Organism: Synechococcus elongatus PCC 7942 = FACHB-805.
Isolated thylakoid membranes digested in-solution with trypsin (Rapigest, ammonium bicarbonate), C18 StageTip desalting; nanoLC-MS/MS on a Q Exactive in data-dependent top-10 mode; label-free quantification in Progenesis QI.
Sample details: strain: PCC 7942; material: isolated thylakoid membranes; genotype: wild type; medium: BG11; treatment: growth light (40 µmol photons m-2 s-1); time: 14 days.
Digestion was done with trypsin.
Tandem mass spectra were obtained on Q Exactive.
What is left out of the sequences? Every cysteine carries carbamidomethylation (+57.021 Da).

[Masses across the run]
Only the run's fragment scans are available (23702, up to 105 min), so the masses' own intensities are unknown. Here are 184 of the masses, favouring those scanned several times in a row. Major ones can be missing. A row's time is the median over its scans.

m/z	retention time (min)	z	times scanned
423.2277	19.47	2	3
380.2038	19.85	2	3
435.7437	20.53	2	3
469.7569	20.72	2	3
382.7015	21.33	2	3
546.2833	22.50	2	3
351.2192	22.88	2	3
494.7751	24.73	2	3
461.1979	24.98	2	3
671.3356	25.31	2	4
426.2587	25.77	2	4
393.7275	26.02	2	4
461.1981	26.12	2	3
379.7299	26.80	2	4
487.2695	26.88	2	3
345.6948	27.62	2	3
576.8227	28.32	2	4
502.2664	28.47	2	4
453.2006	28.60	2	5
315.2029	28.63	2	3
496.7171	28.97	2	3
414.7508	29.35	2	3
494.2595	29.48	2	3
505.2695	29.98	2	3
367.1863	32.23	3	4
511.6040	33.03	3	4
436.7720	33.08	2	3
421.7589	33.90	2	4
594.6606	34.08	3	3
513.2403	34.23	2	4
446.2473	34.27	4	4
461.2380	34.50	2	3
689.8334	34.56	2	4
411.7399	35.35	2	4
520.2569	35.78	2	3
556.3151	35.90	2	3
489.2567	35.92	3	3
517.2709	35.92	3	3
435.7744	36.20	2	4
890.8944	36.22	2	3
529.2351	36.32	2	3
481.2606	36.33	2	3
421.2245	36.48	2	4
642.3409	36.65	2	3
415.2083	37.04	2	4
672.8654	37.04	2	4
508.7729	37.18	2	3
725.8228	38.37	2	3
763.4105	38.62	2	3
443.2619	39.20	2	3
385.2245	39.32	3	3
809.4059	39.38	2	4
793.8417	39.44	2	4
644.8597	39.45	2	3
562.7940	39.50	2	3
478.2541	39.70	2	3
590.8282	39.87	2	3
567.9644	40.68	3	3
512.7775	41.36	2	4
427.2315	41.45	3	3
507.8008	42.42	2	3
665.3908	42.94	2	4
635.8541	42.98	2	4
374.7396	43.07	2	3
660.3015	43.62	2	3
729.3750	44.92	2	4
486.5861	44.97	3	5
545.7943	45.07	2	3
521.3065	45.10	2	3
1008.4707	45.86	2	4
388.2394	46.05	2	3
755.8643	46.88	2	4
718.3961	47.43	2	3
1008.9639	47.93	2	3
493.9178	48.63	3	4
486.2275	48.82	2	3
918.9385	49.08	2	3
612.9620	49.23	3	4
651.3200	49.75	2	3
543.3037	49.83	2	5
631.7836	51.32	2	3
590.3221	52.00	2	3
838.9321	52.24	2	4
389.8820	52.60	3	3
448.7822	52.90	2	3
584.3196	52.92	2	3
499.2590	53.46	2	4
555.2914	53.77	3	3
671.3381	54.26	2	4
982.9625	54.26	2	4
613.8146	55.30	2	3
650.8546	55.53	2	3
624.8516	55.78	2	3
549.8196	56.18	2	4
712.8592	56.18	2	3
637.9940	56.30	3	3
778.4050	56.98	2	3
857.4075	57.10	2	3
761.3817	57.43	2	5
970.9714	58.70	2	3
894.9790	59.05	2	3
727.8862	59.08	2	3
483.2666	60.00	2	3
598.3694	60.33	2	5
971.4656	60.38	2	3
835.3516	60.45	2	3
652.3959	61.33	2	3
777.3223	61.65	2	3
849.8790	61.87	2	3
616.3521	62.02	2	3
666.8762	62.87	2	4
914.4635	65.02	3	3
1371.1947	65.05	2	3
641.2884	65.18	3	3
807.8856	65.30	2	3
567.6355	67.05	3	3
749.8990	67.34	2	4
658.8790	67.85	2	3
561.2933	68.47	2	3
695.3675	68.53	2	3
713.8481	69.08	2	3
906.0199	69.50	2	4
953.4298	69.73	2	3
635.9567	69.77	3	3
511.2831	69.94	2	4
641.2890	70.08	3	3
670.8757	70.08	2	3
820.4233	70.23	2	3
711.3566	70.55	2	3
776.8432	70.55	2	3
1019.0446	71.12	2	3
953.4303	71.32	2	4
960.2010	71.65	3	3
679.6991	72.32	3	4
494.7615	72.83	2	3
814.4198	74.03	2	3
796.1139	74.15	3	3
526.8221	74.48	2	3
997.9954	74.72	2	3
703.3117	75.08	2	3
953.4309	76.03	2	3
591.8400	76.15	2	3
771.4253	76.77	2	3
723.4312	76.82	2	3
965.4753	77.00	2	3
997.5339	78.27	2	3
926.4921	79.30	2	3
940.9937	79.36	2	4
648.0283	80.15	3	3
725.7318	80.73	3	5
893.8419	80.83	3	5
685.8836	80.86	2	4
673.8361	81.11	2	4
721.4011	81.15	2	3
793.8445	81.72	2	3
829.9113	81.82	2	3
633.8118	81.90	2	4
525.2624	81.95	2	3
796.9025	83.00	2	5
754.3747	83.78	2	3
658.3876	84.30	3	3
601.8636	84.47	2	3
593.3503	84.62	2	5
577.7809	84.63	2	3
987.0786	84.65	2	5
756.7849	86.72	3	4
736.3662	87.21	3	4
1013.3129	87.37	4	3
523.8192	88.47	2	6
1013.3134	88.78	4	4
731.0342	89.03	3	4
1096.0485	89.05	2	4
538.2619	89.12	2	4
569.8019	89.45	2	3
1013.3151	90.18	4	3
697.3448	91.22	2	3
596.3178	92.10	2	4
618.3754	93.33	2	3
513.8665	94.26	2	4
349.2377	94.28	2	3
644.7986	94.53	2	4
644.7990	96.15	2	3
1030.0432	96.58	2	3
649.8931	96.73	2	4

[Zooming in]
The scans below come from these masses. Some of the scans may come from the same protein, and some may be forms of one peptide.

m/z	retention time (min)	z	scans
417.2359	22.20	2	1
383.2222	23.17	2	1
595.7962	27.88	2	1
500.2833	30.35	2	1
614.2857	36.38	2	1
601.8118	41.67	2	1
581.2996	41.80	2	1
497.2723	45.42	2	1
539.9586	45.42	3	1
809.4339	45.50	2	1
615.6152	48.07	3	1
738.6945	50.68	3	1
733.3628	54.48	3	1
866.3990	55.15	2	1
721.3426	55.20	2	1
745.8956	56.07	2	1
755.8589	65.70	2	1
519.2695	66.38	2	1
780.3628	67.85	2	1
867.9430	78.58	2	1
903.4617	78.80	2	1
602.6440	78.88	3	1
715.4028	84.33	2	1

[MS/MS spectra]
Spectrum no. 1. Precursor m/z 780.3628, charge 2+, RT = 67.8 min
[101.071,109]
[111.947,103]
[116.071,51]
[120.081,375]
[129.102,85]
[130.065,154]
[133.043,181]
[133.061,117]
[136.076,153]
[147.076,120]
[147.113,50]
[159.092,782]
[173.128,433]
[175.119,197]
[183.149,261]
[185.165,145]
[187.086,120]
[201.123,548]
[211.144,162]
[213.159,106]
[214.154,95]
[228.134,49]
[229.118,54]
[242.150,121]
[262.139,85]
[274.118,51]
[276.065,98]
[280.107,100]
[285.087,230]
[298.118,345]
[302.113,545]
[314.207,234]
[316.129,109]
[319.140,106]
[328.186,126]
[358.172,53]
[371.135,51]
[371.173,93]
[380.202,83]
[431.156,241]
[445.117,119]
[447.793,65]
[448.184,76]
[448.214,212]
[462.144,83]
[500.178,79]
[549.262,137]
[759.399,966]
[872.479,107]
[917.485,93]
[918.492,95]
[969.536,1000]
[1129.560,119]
Peak identities:
  175.12 y1 +R
  448.21 y4 +GSE
  549.26 y5 +T
  759.40 y7 +PL
  380.20 y7^2
  872.48 y8 +L
  969.54 y9 +P
  1129.56 y10 +C
  316.13 b2 +(ac)-SW
  431.16 b3 +D
  298.12 b2-18
  183.15 internal PL-28
  211.14 internal PL
  274.12 internal WD-28
  276.07 internal DC
  302.11 internal WD
  371.17 internal CPL
  462.14 internal WDC
  133.04 imm C(cam)
  159.09 imm W
Candidates:
#1 (ac)-SWDCPLPLTGSER (0.99)
From: Hydrogenase expression/formation protein HypE (Synpcc7942_1799, Q31M90)

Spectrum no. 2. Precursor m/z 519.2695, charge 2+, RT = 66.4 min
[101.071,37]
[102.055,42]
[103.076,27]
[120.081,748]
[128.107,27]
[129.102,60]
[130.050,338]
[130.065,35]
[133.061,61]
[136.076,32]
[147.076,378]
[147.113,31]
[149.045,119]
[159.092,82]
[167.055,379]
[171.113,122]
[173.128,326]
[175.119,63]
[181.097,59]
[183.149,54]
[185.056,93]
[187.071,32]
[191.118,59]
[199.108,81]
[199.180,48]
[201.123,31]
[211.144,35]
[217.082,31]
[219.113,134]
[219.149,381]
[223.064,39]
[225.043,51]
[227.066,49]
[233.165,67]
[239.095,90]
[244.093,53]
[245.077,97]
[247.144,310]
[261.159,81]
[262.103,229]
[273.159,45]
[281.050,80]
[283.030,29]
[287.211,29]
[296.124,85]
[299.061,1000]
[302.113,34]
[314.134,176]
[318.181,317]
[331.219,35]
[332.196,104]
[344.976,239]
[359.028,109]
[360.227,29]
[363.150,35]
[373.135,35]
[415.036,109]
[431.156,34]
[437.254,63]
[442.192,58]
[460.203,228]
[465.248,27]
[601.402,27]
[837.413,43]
Peak identities:
  147.08 y1 +Q
  262.10 y2 +D
  363.15 y3 +T
  460.20 y4 +P
  247.14 b2 +FV
  318.18 b3 +A
  465.25 b4 +F
  130.05 y1-17
  244.09 y2-18
  245.08 y2-17
  442.19 y4-18
  219.15 a2
  437.25 a4
  171.11 internal VA
  181.10 internal PT-18
  183.15 internal LP-28
  191.12 internal AF-28
  199.11 internal PT
  211.14 internal LP
  217.08 internal TD
  219.11 internal AF
  233.17 internal FL-28
  261.16 internal FL
  296.12 internal PTD-18
  314.13 internal PTD
  332.20 internal AFL
  101.07 imm Q
  120.08 imm F
Candidates:
#1 FVAFLPTDQ (0.99)
From: Hydrogenase expression/formation protein HypE (Synpcc7942_1799, Q31M90)

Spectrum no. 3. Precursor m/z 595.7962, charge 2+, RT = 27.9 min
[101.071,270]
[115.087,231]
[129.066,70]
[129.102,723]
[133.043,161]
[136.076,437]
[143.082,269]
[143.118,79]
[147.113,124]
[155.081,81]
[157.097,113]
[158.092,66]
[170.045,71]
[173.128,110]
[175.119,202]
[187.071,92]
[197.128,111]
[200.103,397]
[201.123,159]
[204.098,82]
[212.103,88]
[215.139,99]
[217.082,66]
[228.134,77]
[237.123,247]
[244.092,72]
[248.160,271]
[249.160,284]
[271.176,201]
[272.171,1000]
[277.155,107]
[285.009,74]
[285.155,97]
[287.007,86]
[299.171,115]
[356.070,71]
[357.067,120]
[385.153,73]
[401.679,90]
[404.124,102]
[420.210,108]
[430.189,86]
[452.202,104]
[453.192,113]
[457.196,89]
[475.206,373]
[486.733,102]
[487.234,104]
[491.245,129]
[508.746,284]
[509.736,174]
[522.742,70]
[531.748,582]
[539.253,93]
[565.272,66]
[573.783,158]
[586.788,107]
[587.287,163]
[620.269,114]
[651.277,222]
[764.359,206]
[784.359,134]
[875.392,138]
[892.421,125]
Peak identities:
  147.11 y1 +K
  248.16 y2 +T
  420.21 y4 +GD
  491.25 y5 +A
  651.28 y6 +C
  764.36 y7 +I
  892.42 y8 +Q
  143.08 b2 +AA
  200.10 b3 +G
  299.17 b4 +V
  129.10 y1-18
  875.39 y8-17
  115.09 a2
  271.18 a4
  586.79 p-18^2
  587.29 p-17^2
  228.13 internal AGV
  244.09 internal AGD
  285.16 internal GVQ
  404.12 internal CAGD
  101.07 imm Q
  133.04 imm C(cam)
Candidates:
#1 AAGVQICAGDTK (0.99)
From: Hydrogenase expression/formation protein HypE (Synpcc7942_1799, Q31M90)

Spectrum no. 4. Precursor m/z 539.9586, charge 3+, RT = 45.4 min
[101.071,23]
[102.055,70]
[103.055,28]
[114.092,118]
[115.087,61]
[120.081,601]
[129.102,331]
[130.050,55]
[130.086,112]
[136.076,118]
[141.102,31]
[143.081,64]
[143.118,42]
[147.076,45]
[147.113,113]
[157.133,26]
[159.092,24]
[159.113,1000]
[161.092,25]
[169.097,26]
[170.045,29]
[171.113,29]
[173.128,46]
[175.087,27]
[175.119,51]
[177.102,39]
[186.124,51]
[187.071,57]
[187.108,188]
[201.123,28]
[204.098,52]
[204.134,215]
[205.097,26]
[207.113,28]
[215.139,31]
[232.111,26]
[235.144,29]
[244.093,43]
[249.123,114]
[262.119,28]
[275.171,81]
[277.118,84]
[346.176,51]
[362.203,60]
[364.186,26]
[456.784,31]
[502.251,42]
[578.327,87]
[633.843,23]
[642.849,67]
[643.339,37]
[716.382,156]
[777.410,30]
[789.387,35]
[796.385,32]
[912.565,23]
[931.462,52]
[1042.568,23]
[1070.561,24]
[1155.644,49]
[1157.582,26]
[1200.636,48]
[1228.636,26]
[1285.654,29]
Peak identities:
  147.11 y1 +K
  204.13 y2 +G
  275.17 y3 +A
  362.20 y4 +S
  912.57 y9
  456.78 y9^2
  1155.64 y11 +NE
  578.33 y11^2
  642.85 y12^2 +E
  716.38 y13^2 +F
  187.11 b2 +SV
  129.10 y1-18
  130.09 y1-17
  186.12 y2-18
  633.84 y12-18^2
  169.10 b2-18
  159.11 a2
  173.13 internal LS-28
  201.12 internal LS
  244.09 internal EN
  249.12 internal FE-28
  277.12 internal FE
  102.06 imm E
  120.08 imm F
Candidates:
#1 SVFENEIRPALSAGK (0.99)
From: Ketol-acid reductoisomerase (NADP(+)) (ilvC, Q31MY7)

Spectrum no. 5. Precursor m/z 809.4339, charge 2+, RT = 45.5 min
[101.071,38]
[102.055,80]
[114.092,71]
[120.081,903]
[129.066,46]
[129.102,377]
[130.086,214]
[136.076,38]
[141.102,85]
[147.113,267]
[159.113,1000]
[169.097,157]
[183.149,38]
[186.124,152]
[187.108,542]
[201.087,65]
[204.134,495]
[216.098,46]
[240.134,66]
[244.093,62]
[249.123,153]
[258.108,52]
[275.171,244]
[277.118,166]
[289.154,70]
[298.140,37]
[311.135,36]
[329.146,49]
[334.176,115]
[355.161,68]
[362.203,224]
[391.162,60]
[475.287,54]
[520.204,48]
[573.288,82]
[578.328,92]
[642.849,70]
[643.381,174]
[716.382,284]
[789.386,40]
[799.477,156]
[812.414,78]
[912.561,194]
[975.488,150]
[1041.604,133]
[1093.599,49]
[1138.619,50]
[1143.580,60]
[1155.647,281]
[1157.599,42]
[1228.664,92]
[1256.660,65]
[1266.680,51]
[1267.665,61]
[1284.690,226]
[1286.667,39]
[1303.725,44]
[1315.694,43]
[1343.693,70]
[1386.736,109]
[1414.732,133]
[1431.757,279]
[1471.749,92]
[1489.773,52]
The same neutral mass as scan 4, at another charge and at about the same time. The peaks in common include that scan's y2, y3, y4, y9, y11, y11^2, y12^2 and y13^2.
Peak identities:
  147.11 y1 +K
  204.13 y2 +G
  275.17 y3 +A
  362.20 y4 +S
  475.29 y5 +L
  643.38 y7 +PA
  799.48 y8 +R
  912.56 y9 +I
  1041.60 y10 +E
  1155.65 y11 +N
  578.33 y11^2
  1284.69 y12 +E
  642.85 y12^2
  1431.76 y13 +F
  716.38 y13^2
  187.11 b2 +SV
  334.18 b3 +F
  975.49 b8
  1143.58 b10 +PA
  1256.66 b11 +L
  1343.69 b12 +S
  1414.73 b13 +A
  1471.75 b14 +G
  129.10 y1-18
  130.09 y1-17
  186.12 y2-18
  1138.62 y11-17
  1266.68 y12-18
  1267.67 y12-17
  169.10 b2-18
  159.11 a2
  1228.66 a11
  1315.69 a12
  1386.74 a13
  101.07 internal AG-28
  129.07 internal AG
  216.10 internal SAG
  244.09 internal EN
  249.12 internal FE-28
  277.12 internal FE
  391.16 internal FEN
  520.20 internal FENE
  102.06 imm E
  120.08 imm F
Candidates:
#1 SVFENEIRPALSAGK (0.99)
From: Ketol-acid reductoisomerase (NADP(+)) (ilvC, Q31MY7)

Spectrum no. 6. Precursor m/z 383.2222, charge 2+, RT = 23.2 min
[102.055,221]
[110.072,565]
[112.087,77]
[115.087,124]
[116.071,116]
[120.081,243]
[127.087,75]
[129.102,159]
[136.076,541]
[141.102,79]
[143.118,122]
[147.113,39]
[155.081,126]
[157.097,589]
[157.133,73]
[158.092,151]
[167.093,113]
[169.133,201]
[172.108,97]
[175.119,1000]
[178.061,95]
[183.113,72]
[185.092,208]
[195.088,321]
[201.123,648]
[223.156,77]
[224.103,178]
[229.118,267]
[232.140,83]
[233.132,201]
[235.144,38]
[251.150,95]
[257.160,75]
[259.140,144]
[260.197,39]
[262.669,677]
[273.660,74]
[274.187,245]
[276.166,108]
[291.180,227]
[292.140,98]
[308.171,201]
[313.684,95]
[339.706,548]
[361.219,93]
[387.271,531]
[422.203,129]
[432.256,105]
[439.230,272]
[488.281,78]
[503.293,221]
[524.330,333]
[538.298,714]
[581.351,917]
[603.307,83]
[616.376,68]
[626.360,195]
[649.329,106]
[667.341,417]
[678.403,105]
Peak identities:
  175.12 y1 +R
  274.19 y2 +V
  387.27 y3 +L
  524.33 y4 +H
  262.67 y4^2
  581.35 y5 +G
  291.18 y5^2
  678.40 y6 +P
  339.71 y6^2
  185.09 b2 +SP
  158.09 y1-17
  257.16 y2-17
  224.10 b3-18
  157.10 a2
  127.09 internal PG-28
  155.08 internal PG
  167.09 internal GH-28
  195.09 internal GH
  223.16 internal HL-28
  251.15 internal HL
  292.14 internal PGH
  308.17 internal GHL
  110.07 imm H
  112.09 imm R-17
Candidates:
#1 SPGHLVR (0.99)
From: Ketol-acid reductoisomerase (NADP(+)) (ilvC, Q31MY7)

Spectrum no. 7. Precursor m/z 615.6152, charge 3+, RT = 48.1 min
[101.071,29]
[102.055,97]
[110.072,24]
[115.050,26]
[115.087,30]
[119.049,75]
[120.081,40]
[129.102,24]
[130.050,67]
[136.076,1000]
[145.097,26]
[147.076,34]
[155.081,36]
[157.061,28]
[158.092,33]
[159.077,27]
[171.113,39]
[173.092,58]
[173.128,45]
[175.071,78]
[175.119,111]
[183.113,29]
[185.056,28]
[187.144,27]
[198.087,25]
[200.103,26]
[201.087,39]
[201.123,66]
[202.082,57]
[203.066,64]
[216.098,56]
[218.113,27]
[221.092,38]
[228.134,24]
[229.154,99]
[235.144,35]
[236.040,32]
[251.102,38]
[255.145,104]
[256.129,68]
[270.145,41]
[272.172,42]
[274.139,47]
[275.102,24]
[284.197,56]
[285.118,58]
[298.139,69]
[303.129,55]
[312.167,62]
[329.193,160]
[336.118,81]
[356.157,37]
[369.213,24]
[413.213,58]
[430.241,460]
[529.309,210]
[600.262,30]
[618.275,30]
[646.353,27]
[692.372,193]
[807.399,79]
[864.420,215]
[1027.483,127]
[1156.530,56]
Peak identities:
  175.12 y1 +R
  272.17 y2 +P
  329.19 y3 +G
  430.24 y4 +T
  529.31 y5 +V
  692.37 y6 +Y
  807.40 y7 +D
  864.42 y8 +G
  1027.48 y9 +Y
  1156.53 y10 +E
  203.07 b2 +DS
  618.28 b6
  158.09 y1-17
  255.15 y2-17
  312.17 y3-17
  413.21 y4-17
  185.06 b2-18
  298.14 b3-18
  600.26 b6-18
  175.07 a2
  145.10 internal TA-28
  155.08 internal GP
  159.08 internal TG
  173.09 internal TA
  173.13 internal SI-28
  183.11 internal SI-18
  198.09 internal NT-18
  201.09 internal AE
  201.12 internal SI
  202.08 internal SN
  216.10 internal NT
  221.09 internal YG
  256.13 internal TGP
  285.12 internal SNT-18
  303.13 internal SNT
  336.12 internal YGD
  102.06 imm E
  136.08 imm Y
Candidates:
#1 DSISNTAEYGDYVTGPR (0.99)
From: Ketol-acid reductoisomerase (NADP(+)) (ilvC, Q31MY7)

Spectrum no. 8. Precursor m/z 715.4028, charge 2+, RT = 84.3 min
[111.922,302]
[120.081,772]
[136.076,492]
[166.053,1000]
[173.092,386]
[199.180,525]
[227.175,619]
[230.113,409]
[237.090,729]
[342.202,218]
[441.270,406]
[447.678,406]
Peak identities:
  166.05 y1 +M(ox)
  237.09 y2 +A
  227.18 b2 +LI
  441.27 b4 +VD
  173.09 y2-64
  199.18 a2
  342.20 internal DLI
Candidates:
#1 LIVDLIVEGGLAAM(ox) (0.90)
From: Ketol-acid reductoisomerase (NADP(+)) (ilvC, Q31MY7)

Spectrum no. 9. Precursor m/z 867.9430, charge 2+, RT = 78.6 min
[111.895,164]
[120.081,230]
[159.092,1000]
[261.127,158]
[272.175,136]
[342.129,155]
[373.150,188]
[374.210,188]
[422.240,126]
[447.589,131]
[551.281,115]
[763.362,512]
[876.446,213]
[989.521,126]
Peak identities:
  422.24 y3 +FQK
  551.28 y4 +E
  763.36 y6 +PD
  876.45 y7 +L
  989.52 y8 +L
  373.15 b3 +ADW
  261.13 internal IM(ox)
  342.13 internal PDE
  374.21 internal IM(ox)I
  120.08 imm F
  159.09 imm W
Candidates:
#1 ADWIM(ox)ILLPDEFQK (0.90)
From: Ketol-acid reductoisomerase (NADP(+)) (ilvC, Q31MY7)

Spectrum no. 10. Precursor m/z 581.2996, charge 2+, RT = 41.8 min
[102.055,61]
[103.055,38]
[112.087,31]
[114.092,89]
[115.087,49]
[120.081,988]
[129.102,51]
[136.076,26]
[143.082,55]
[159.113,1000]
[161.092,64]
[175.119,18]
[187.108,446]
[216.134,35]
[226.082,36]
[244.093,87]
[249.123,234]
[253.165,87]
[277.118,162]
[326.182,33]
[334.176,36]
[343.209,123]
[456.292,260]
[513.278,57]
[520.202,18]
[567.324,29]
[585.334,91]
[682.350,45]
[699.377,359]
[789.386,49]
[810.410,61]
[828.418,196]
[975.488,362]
Against scan 5, this peptide measures about 456.27 Da lighter. Recurring here: that scan's b2, b3 and b8. Shifted by that mass: scan 5's y8 to 343.21 (y3 here), y9 to 456.29 (y4 here), y10 to 585.33 (y5 here), y11 to 699.38 (y6 here), y12 to 828.42 (y7 here).
Peak identities:
  343.21 y3 +RPA
  456.29 y4 +I
  585.33 y5 +E
  699.38 y6 +N
  828.42 y7 +E
  187.11 b2 +SV
  334.18 b3 +F
  975.49 b8
  326.18 y3-17
  567.32 y5-18
  682.35 y6-17
  810.41 y7-18
  159.11 a2
  226.08 internal EN-18
  244.09 internal EN
  249.12 internal FE-28
  277.12 internal FE
  513.28 internal NEIR
  520.20 internal FENE
  102.06 imm E
  112.09 imm R-17
  120.08 imm F
Candidates:
#1 SVFENEIRPA (0.99)
From: Ketol-acid reductoisomerase (NADP(+)) (ilvC, Q31MY7)

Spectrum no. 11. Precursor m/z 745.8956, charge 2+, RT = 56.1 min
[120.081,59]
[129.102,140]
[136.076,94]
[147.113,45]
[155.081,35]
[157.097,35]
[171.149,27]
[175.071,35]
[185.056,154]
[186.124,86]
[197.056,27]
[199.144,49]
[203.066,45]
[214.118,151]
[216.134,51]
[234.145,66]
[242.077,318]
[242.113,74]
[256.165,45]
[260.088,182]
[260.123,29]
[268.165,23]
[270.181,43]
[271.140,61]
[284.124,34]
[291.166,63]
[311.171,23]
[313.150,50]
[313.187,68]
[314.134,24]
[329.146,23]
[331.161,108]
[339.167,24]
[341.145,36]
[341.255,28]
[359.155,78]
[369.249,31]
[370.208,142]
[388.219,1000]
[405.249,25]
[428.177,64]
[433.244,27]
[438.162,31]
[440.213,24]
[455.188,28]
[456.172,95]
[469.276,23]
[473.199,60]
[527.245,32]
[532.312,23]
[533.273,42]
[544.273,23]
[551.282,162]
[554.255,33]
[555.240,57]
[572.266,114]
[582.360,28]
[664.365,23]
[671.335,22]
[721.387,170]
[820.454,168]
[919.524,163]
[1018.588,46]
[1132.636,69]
Peak identities:
  147.11 y1 +K
  234.15 y2 +S
  291.17 y3 +G
  388.22 y4 +P
  551.28 y5 +Y
  664.37 y6 +L
  721.39 y7 +G
  820.45 y8 +V
  919.52 y9 +V
  1018.59 y10 +V
  1132.64 y11 +N
  203.07 b2 +DS
  260.09 b3 +G
  359.16 b4 +V
  473.20 b5 +N
  572.27 b6 +V
  671.34 b7 +V
  129.10 y1-18
  216.13 y2-18
  370.21 y4-18
  533.27 y5-18
  185.06 b2-18
  242.08 b3-18
  341.15 b4-18
  455.19 b5-18
  456.17 b5-17
  554.26 b6-18
  555.24 b6-17
  175.07 a2
  331.16 a4
  544.27 a6
  155.08 internal PG
  157.10 internal GV
  171.15 internal VV-28
  186.12 internal VN-28
  199.14 internal VV
  214.12 internal VN
  242.11 internal PGS
  256.17 internal VVG
  270.18 internal VGL
  271.14 internal GVN
  313.19 internal VNV
  369.25 internal VVGL
  433.24 internal VGLY
  136.08 imm Y
Candidates:
#1 DSGVNVVVGLYPGSK (0.99)
From: Ketol-acid reductoisomerase (NADP(+)) (ilvC, Q31MY7)

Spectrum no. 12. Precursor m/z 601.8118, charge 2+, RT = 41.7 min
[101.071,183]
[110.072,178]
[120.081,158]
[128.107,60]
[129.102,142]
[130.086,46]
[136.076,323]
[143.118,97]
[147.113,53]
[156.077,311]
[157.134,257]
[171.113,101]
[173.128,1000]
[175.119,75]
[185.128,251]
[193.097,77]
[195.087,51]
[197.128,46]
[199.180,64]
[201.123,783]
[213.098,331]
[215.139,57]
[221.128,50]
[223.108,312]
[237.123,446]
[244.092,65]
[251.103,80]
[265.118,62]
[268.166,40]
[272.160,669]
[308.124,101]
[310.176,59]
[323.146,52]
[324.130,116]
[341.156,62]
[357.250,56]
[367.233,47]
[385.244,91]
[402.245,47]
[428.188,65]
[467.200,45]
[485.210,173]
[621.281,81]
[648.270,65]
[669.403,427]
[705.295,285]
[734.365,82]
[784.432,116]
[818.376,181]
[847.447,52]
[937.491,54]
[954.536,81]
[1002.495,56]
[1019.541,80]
Peak identities:
  156.08 y1 +H
  213.10 y2 +G
  341.16 y3 +Q
  428.19 y4 +S
  485.21 y5 +G
  648.27 y6 +Y
  705.30 y7 +G
  818.38 y8 +I
  1002.50 y10 +AI
  201.12 b2 +TV
  272.16 b3 +A
  385.24 b4 +I
  195.09 y2-18
  323.15 y3-18
  324.13 y3-17
  467.20 y5-18
  367.23 b4-18
  173.13 a2
  357.25 a4
  143.12 internal VA-28
  157.13 internal AI-28
  171.11 internal VA
  185.13 internal AI
  308.12 internal YGS
  101.07 imm Q
  110.07 imm H
  136.08 imm Y
Candidates:
#1 TVAIIGYGSQGH (0.99)
From: Ketol-acid reductoisomerase (NADP(+)) (ilvC, Q31MY7)

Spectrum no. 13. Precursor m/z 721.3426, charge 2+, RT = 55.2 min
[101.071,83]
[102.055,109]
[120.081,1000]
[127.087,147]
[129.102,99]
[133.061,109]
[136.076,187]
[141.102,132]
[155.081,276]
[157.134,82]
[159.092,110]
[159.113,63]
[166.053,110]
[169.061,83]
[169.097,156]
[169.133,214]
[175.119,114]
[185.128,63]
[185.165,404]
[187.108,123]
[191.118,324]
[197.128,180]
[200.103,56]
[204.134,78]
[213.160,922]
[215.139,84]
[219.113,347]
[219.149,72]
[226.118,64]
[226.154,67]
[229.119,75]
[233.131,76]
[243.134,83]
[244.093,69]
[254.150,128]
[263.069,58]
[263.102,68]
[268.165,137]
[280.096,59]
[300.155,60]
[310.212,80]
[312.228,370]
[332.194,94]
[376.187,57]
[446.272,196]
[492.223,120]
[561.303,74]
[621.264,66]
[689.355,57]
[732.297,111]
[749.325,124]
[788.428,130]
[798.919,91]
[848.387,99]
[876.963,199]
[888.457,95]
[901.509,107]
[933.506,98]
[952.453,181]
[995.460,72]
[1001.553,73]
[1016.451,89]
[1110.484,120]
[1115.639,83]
Peak identities:
  204.13 y2 +GK
  492.22 y5 +CGA
  621.26 y6 +E
  749.33 y7 +Q
  848.39 y8 +V
  995.46 y9 +F
  219.11 b2 +FA
  332.19 b3 +L
  1110.48 b9
  129.10 y1-18
  187.11 y2-17
  732.30 y7-17
  191.12 a2
  300.16 internal ALD
  376.19 internal LDF
  101.07 imm Q
  102.06 imm E
  120.08 imm F
Candidates:
#1 FALDFVQECGAGK (0.99)
From: Ketol-acid reductoisomerase (NADP(+)) (ilvC, Q31MY7)

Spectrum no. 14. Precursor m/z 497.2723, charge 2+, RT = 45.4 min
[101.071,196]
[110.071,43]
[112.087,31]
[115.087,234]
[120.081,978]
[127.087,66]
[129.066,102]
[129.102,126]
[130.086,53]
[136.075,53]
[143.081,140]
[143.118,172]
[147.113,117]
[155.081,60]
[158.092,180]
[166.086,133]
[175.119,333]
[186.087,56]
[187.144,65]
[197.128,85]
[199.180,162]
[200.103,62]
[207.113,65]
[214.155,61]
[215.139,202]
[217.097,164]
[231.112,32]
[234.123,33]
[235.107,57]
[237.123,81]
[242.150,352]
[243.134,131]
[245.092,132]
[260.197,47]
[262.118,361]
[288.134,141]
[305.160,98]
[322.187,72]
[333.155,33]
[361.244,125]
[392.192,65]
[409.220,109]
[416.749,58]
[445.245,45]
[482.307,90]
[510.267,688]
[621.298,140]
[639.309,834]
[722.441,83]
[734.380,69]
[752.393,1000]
Peak identities:
  175.12 y1 +R
  322.19 y2 +F
  409.22 y3 +S
  510.27 y4 +T
  639.31 y5 +E
  752.39 y6 +L
  129.07 b2 +AG
  242.15 b3 +I
  158.09 y1-17
  305.16 y2-17
  392.19 y3-17
  621.30 y5-18
  734.38 y6-18
  101.07 a2
  214.16 a3
  207.11 internal SF-28
  215.14 internal LE-28
  217.10 internal SF-18
  235.11 internal SF
  243.13 internal LE
  112.09 imm R-17
  120.08 imm F
Candidates:
#1 AGILETSFR (0.99)
From: Ketol-acid reductoisomerase (NADP(+)) (ilvC, Q31MY7)

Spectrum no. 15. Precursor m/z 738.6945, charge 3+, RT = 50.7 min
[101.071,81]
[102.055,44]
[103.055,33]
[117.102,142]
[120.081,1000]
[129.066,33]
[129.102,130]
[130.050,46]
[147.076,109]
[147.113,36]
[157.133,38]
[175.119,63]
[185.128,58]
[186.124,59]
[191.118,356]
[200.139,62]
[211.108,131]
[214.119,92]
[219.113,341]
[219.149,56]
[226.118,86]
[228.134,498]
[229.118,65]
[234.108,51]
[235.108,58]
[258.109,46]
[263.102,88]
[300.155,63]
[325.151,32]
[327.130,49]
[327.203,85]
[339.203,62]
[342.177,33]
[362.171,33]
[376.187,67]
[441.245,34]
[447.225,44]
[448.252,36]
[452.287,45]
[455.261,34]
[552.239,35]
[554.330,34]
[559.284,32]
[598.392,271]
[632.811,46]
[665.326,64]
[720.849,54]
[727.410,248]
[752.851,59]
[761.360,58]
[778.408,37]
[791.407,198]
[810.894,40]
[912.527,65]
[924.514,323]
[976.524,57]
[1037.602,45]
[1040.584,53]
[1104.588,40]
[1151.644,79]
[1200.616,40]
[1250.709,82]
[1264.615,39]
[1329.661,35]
Against scan 13, this peptide measures about 772.39 Da heavier. Recurring here: scan 13's b2. Moved by the same mass: scan 13's y2 to 976.52 (y9 here), y5 to 1264.62 (y12 here).
Peak identities:
  175.12 y1 +R
  448.25 y4 +TAT
  791.41 y7 +PVM(ox)
  976.52 y9 +GK
  1104.59 y11 +GA
  1264.62 y12 +C
  632.81 y12^2
  761.36 y14^2 +QE
  810.89 y15^2 +V
  219.11 b2 +FA
  447.23 b4 +LD
  727.41 y7-64
  912.53 y9-64
  1040.58 y11-64
  1200.62 y12-64
  1329.66 y13-64
  752.85 y14-17^2
  191.12 a2
  300.16 internal ALD
  362.17 internal DFV
  376.19 internal LDF
  101.07 imm Q
  102.06 imm E
  120.08 imm F
Candidates:
#1 FALDFVQECGAGKPVM(ox)TATR (0.99)
From: Ketol-acid reductoisomerase (NADP(+)) (ilvC, Q31MY7)

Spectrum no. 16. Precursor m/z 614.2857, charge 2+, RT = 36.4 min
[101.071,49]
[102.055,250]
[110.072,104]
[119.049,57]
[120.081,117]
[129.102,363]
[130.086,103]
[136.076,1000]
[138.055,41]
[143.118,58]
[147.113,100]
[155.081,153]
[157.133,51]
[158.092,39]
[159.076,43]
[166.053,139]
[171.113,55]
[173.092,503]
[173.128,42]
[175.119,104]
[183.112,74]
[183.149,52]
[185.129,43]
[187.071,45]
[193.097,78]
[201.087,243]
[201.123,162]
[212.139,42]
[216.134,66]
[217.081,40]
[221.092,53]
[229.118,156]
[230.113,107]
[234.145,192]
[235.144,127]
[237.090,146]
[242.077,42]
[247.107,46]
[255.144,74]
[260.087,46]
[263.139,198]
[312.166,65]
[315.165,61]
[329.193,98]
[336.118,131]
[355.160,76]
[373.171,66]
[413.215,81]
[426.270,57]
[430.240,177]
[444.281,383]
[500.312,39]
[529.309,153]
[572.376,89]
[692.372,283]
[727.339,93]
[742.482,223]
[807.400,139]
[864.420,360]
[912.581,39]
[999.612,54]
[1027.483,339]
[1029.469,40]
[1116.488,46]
Relative to scan 7, the neutral mass is about 617.27 Da lighter. Recurring here: that scan's y1, y3, y4, y5, y6, y7, y8 and y9.
Peak identities:
  175.12 y1 +R
  329.19 y3 +GP
  430.24 y4 +T
  529.31 y5 +V
  692.37 y6 +Y
  807.40 y7 +D
  864.42 y8 +G
  1027.48 y9 +Y
  201.09 b2 +AE
  158.09 y1-17
  255.14 y2-17
  312.17 y3-17
  413.22 y4-17
  173.09 a2
  155.08 internal GP
  159.08 internal TG
  173.13 internal VT-28
  183.11 internal VT-18
  193.10 internal YG-28
  201.12 internal VT
  221.09 internal YG
  235.14 internal YV-28
  263.14 internal YV
  336.12 internal YGD
  102.06 imm E
  136.08 imm Y
Candidates:
#1 AEYGDYVTGPR (0.99)
From: Ketol-acid reductoisomerase (NADP(+)) (ilvC, Q31MY7)

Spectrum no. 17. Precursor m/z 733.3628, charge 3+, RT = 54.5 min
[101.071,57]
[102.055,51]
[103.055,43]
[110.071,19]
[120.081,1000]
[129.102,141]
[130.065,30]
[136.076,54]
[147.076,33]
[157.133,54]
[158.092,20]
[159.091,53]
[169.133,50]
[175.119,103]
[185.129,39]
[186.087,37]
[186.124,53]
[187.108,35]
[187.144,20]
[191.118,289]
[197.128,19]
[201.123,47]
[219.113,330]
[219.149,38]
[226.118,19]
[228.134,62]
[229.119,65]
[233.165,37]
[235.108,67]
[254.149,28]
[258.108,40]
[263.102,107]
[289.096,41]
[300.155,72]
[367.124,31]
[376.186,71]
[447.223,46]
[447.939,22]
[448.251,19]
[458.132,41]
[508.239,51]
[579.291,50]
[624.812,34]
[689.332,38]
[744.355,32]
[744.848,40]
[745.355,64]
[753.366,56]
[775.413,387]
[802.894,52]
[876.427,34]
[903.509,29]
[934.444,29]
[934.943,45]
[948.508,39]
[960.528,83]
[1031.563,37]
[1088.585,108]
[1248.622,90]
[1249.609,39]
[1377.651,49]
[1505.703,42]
Compared with scan 15, the neutral mass is about 16.00 Da lighter. Shared peaks include scan 15's b2, b4, y1 and y4. Moved by the same mass, divided by the ion's charge: that scan's y7 to 775.41, y9 to 960.53, y11 to 1088.59, y12 to 1248.62, y12^2 to 624.81.
Peak identities:
  175.12 y1 +R
  448.25 y4 +TAT
  579.29 y5 +M
  775.41 y7 +PV
  903.51 y8 +K
  960.53 y9 +G
  1031.56 y10 +A
  1088.59 y11 +G
  1248.62 y12 +C
  624.81 y12^2
  1377.65 y13 +E
  689.33 y13^2
  1505.70 y14 +Q
  753.37 y14^2
  802.89 y15^2 +V
  876.43 y16^2 +F
  219.11 b2 +FA
  447.22 b4 +LD
  158.09 y1-17
  744.36 y14-18^2
  744.85 y14-17^2
  191.12 a2
  157.13 internal AL-28
  169.13 internal PV-28
  185.13 internal AL
  186.09 internal GAG
  186.12 internal GK
  197.13 internal PV
  201.12 internal LD-28
  228.13 internal VQ
  229.12 internal LD
  235.11 internal DF-28
  258.11 internal QE
  263.10 internal DF
  289.10 internal CGA
  300.16 internal ALD
  376.19 internal LDF
  101.07 imm Q
  102.06 imm E
  120.08 imm F
  745.36 y14-17^2 13C
Candidates:
#1 FALDFVQECGAGKPVMTATR (0.99)
From: Ketol-acid reductoisomerase (NADP(+)) (ilvC, Q31MY7)

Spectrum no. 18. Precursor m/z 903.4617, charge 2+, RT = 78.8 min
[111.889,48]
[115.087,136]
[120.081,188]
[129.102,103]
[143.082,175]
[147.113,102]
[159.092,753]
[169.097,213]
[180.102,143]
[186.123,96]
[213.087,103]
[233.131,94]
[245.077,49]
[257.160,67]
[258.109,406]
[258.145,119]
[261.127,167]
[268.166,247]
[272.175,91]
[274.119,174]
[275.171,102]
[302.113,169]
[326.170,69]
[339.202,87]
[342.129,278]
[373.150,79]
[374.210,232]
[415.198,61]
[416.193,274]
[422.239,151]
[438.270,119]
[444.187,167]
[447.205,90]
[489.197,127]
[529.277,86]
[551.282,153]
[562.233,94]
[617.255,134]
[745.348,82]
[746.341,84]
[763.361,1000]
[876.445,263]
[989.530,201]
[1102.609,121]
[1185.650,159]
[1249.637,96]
Compared with scan 9, the neutral mass is about 71.04 Da heavier. The peaks in common include scan 9's y3, y4, y6, y7 and y8. Shifted by that mass: that scan's b3 to 444.19 (b4 here).
Peak identities:
  147.11 y1 +K
  275.17 y2 +Q
  422.24 y3 +F
  551.28 y4 +E
  763.36 y6 +PD
  876.45 y7 +L
  989.53 y8 +L
  1102.61 y9 +I
  1249.64 y10 +M(ox)
  143.08 b2 +AA
  258.11 b3 +D
  444.19 b4 +W
  129.10 y1-18
  257.16 y2-18
  258.15 y2-17
  745.35 y6-18
  746.34 y6-17
  1185.65 y10-64
  115.09 a2
  416.19 a4
  213.09 internal PD
  233.13 internal IM(ox)-28
  245.08 internal DE
  261.13 internal IM(ox)
  274.12 internal DW-28
  302.11 internal DW
  326.17 internal LPD
  342.13 internal PDE
  373.15 internal ADW
  374.21 internal IM(ox)I
  415.20 internal DWI
  447.21 internal WIM(ox)
  489.20 internal PDEF
  562.23 internal DWIM(ox)
  617.26 internal PDEFQ
  120.08 imm F
  159.09 imm W
Candidates:
#1 AADWIM(ox)ILLPDEFQK (0.99)
From: Ketol-acid reductoisomerase (NADP(+)) (ilvC, Q31MY7)

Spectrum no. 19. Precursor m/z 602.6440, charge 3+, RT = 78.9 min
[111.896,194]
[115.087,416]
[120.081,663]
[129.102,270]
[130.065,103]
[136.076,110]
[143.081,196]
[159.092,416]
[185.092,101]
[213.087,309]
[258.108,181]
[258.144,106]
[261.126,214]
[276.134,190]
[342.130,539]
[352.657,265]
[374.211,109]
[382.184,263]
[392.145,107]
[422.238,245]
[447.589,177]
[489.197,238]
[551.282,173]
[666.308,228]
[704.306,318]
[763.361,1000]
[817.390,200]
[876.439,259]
Same neutral mass as scan 18, at another charge and at about the same time. The peaks in common include scan 18's b2, b3, y3, y4, y6 and y7.
Peak identities:
  422.24 y3 +FQK
  551.28 y4 +E
  666.31 y5 +D
  763.36 y6 +P
  382.18 y6^2
  876.44 y7 +L
  143.08 b2 +AA
  258.11 b3 +D
  704.31 b6 +WIM(ox)
  817.39 b7 +I
  129.10 y1-18
  258.14 y2-17
  115.09 a2
  185.09 internal PD-28
  213.09 internal PD
  261.13 internal IM(ox)
  276.13 internal FQ
  342.13 internal PDE
  374.21 internal IM(ox)I
  392.15 internal DEF
  489.20 internal PDEF
  120.08 imm F
  159.09 imm W
Candidates:
#1 AADWIM(ox)ILLPDEFQK (0.99)
From: Ketol-acid reductoisomerase (NADP(+)) (ilvC, Q31MY7)

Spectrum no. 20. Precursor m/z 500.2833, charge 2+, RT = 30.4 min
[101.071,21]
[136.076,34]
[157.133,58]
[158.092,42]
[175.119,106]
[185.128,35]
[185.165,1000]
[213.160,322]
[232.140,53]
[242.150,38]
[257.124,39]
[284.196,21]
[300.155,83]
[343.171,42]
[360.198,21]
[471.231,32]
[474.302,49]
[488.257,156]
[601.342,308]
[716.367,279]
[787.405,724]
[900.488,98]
Peak identities:
  175.12 y1 +R
  232.14 y2 +G
  360.20 y3 +Q
  488.26 y4 +Q
  601.34 y5 +I
  716.37 y6 +D
  787.41 y7 +A
  900.49 y8 +L
  213.16 b2 +VL
  284.20 b3 +A
  158.09 y1-17
  343.17 y3-17
  471.23 y4-17
  185.17 a2
  157.13 internal LA-28
  185.13 internal LA
  242.15 internal IQ
  257.12 internal QQ
  300.16 internal LAD
  101.07 imm Q
Candidates:
#1 VLADIQQGR (0.99)
From: Ketol-acid reductoisomerase (NADP(+)) (ilvC, Q31MY7)

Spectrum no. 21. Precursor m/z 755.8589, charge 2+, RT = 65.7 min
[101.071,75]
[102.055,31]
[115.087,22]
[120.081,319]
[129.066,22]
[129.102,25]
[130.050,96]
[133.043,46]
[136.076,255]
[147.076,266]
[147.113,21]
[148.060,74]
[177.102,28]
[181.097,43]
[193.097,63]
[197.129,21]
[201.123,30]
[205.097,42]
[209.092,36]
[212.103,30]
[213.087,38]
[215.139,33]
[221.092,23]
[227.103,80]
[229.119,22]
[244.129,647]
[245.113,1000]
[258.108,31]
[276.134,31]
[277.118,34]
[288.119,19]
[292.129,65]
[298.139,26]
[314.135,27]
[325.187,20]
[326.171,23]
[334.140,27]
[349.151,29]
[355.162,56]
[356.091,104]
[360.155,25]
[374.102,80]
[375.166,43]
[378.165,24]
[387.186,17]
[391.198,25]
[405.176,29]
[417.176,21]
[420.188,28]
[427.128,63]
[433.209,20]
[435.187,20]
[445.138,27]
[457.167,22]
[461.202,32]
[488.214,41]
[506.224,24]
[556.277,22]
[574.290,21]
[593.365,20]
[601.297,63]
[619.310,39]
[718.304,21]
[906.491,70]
Peak identities:
  148.06 y1 +E
  245.11 y2 +P
  129.07 b2 +AG
  276.13 b3 +F
  405.18 b4 +E
  506.22 b5 +T
  619.31 b6 +L
  130.05 y1-18
  227.10 y2-18
  355.16 y3-18
  488.21 b5-18
  601.30 b6-18
  101.07 a2
  177.10 internal GF-28
  193.10 internal GY-28
  197.13 internal TL-18
  201.12 internal VE-28
  205.10 internal GF
  215.14 internal TL
  221.09 internal GY
  229.12 internal VE
  258.11 internal EAG
  277.12 internal FE
  292.13 internal YQ
  334.14 internal GFE
  349.15 internal GYQ
  360.16 internal FET-18
  378.17 internal FET
  420.19 internal AGYQ
  435.19 internal GFET
  102.06 imm E
  120.08 imm F
  136.08 imm Y
Candidates:
#1 AGFETLVEAGYQPE (0.99)
From: Ketol-acid reductoisomerase (NADP(+)) (ilvC, Q31MY7)

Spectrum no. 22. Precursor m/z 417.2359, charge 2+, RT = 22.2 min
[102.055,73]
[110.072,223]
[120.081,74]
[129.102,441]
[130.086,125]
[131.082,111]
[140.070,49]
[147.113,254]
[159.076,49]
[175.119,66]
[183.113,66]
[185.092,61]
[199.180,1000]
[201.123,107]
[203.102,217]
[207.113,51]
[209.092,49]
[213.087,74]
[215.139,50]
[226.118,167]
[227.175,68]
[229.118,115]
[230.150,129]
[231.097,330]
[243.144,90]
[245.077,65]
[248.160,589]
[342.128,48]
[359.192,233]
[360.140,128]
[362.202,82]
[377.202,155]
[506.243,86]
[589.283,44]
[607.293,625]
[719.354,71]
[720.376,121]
Peak identities:
  147.11 y1 +K
  248.16 y2 +T
  377.20 y3 +E
  506.24 y4 +E
  607.29 y5 +T
  720.38 y6 +I
  227.18 b2 +LI
  129.10 y1-18
  130.09 y1-17
  230.15 y2-18
  359.19 y3-18
  589.28 y5-18
  199.18 a2
  203.10 internal TE-28
  213.09 internal TE-18
  215.14 internal IT
  231.10 internal TE
  342.13 internal TEE-18
  360.14 internal TEE
  102.06 imm E
Candidates:
#1 LITEETK (0.99)
From: Ketol-acid reductoisomerase (NADP(+)) (ilvC, Q31MY7)

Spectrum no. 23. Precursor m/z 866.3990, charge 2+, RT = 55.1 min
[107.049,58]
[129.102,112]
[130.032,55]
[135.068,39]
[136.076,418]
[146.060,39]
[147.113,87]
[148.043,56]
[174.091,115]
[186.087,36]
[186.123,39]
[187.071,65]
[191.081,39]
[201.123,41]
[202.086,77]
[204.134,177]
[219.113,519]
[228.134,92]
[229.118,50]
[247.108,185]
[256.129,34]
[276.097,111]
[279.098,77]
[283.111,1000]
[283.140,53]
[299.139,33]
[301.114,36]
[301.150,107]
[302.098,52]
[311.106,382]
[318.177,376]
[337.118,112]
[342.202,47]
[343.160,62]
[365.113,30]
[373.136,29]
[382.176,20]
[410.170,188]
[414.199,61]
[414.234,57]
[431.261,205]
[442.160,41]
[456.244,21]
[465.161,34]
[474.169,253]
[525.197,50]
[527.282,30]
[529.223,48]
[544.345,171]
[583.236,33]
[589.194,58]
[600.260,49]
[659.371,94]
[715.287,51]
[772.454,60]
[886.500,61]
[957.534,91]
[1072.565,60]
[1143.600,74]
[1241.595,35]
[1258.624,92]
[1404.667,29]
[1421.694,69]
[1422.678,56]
Peak identities:
  147.11 y1 +K
  204.13 y2 +G
  318.18 y3 +N
  431.26 y4 +L
  544.35 y5 +L
  659.37 y6 +D
  772.45 y7 +L
  886.50 y8 +N
  957.53 y9 +A
  1072.57 y10 +D
  1143.60 y11 +A
  1258.62 y12 +D
  1421.69 y13 +Y
  311.11 b2 +M(ox)Y
  474.17 b3 +Y
  589.19 b4 +D
  129.10 y1-18
  186.12 y2-18
  301.15 y3-17
  414.23 y4-17
  1241.60 y12-17
  1404.67 y13-17
  247.11 b2-64
  410.17 b3-64
  525.20 b4-64
  283.11 a2
  186.09 internal AN
  187.07 internal DA
  201.12 internal LD-28
  228.13 internal NL
  229.12 internal LD
  279.10 internal YD
  301.11 internal DAN
  302.10 internal DAD
  342.20 internal LDL
  343.16 internal NLD
  373.14 internal DADA
  414.20 internal DANL
  442.16 internal YYD
  456.24 internal NLDL
  465.16 internal YDAD
  136.08 imm Y
Candidates:
#1 M(ox)YYDADANLDLLNGK (0.99)
From: Ketol-acid reductoisomerase (NADP(+)) (ilvC, Q31MY7)

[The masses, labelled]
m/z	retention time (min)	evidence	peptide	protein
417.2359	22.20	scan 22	LITEETK	ilvC
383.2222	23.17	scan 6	SPGHLVR	ilvC
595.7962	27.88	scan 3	AAGVQICAGDTK	Hydrogenase expression/formation protein HypE (Q31M90)
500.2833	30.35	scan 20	VLADIQQGR	ilvC
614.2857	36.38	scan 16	AEYGDYVTGPR	ilvC
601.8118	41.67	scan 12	TVAIIGYGSQGH	ilvC
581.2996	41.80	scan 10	SVFENEIRPA	ilvC
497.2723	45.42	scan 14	AGILETSFR	ilvC
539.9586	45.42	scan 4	SVFENEIRPALSAGK	ilvC
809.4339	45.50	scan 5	SVFENEIRPALSAGK	ilvC
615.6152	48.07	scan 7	DSISNTAEYGDYVTGPR	ilvC
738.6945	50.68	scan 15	FALDFVQECGAGKPVM(ox)TATR	ilvC
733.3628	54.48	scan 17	FALDFVQECGAGKPVMTATR	ilvC
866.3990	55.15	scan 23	M(ox)YYDADANLDLLNGK	ilvC
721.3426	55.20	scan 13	FALDFVQECGAGK	ilvC
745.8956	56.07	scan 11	DSGVNVVVGLYPGSK	ilvC
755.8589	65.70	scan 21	AGFETLVEAGYQPE	ilvC
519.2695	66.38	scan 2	FVAFLPTDQ	Hydrogenase expression/formation protein HypE (Q31M90)
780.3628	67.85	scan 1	(ac)-SWDCPLPLTGSER	Hydrogenase expression/formation protein HypE (Q31M90)
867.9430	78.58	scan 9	ADWIM(ox)ILLPDEFQK	ilvC
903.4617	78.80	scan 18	AADWIM(ox)ILLPDEFQK	ilvC
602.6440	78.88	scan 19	AADWIM(ox)ILLPDEFQK	ilvC
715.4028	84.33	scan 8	LIVDLIVEGGLAAM(ox)	ilvC

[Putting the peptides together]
- Scans 1, 2 and 3: 3 peptides of Hydrogenase expression/formation protein HypE (Synpcc7942_1799, Q31M90). These scans cover residues 2-14, 127-138 and 280-288 of its 343 residues.
- Scans 4, 5, 6, 7, 8, 9, 10, 11, 12, 13, 14, 15, 16, 17, 18, 19, 20, 21, 22 and 23: 17 peptides of Ketol-acid reductoisomerase (NADP(+)) (ilvC, Q31MY7). These scans cover residues 4-30, 38-52, 73-102, 132-138, 177-185, 209-222, 234-247, 249-272 and 278-306 of its 330 residues.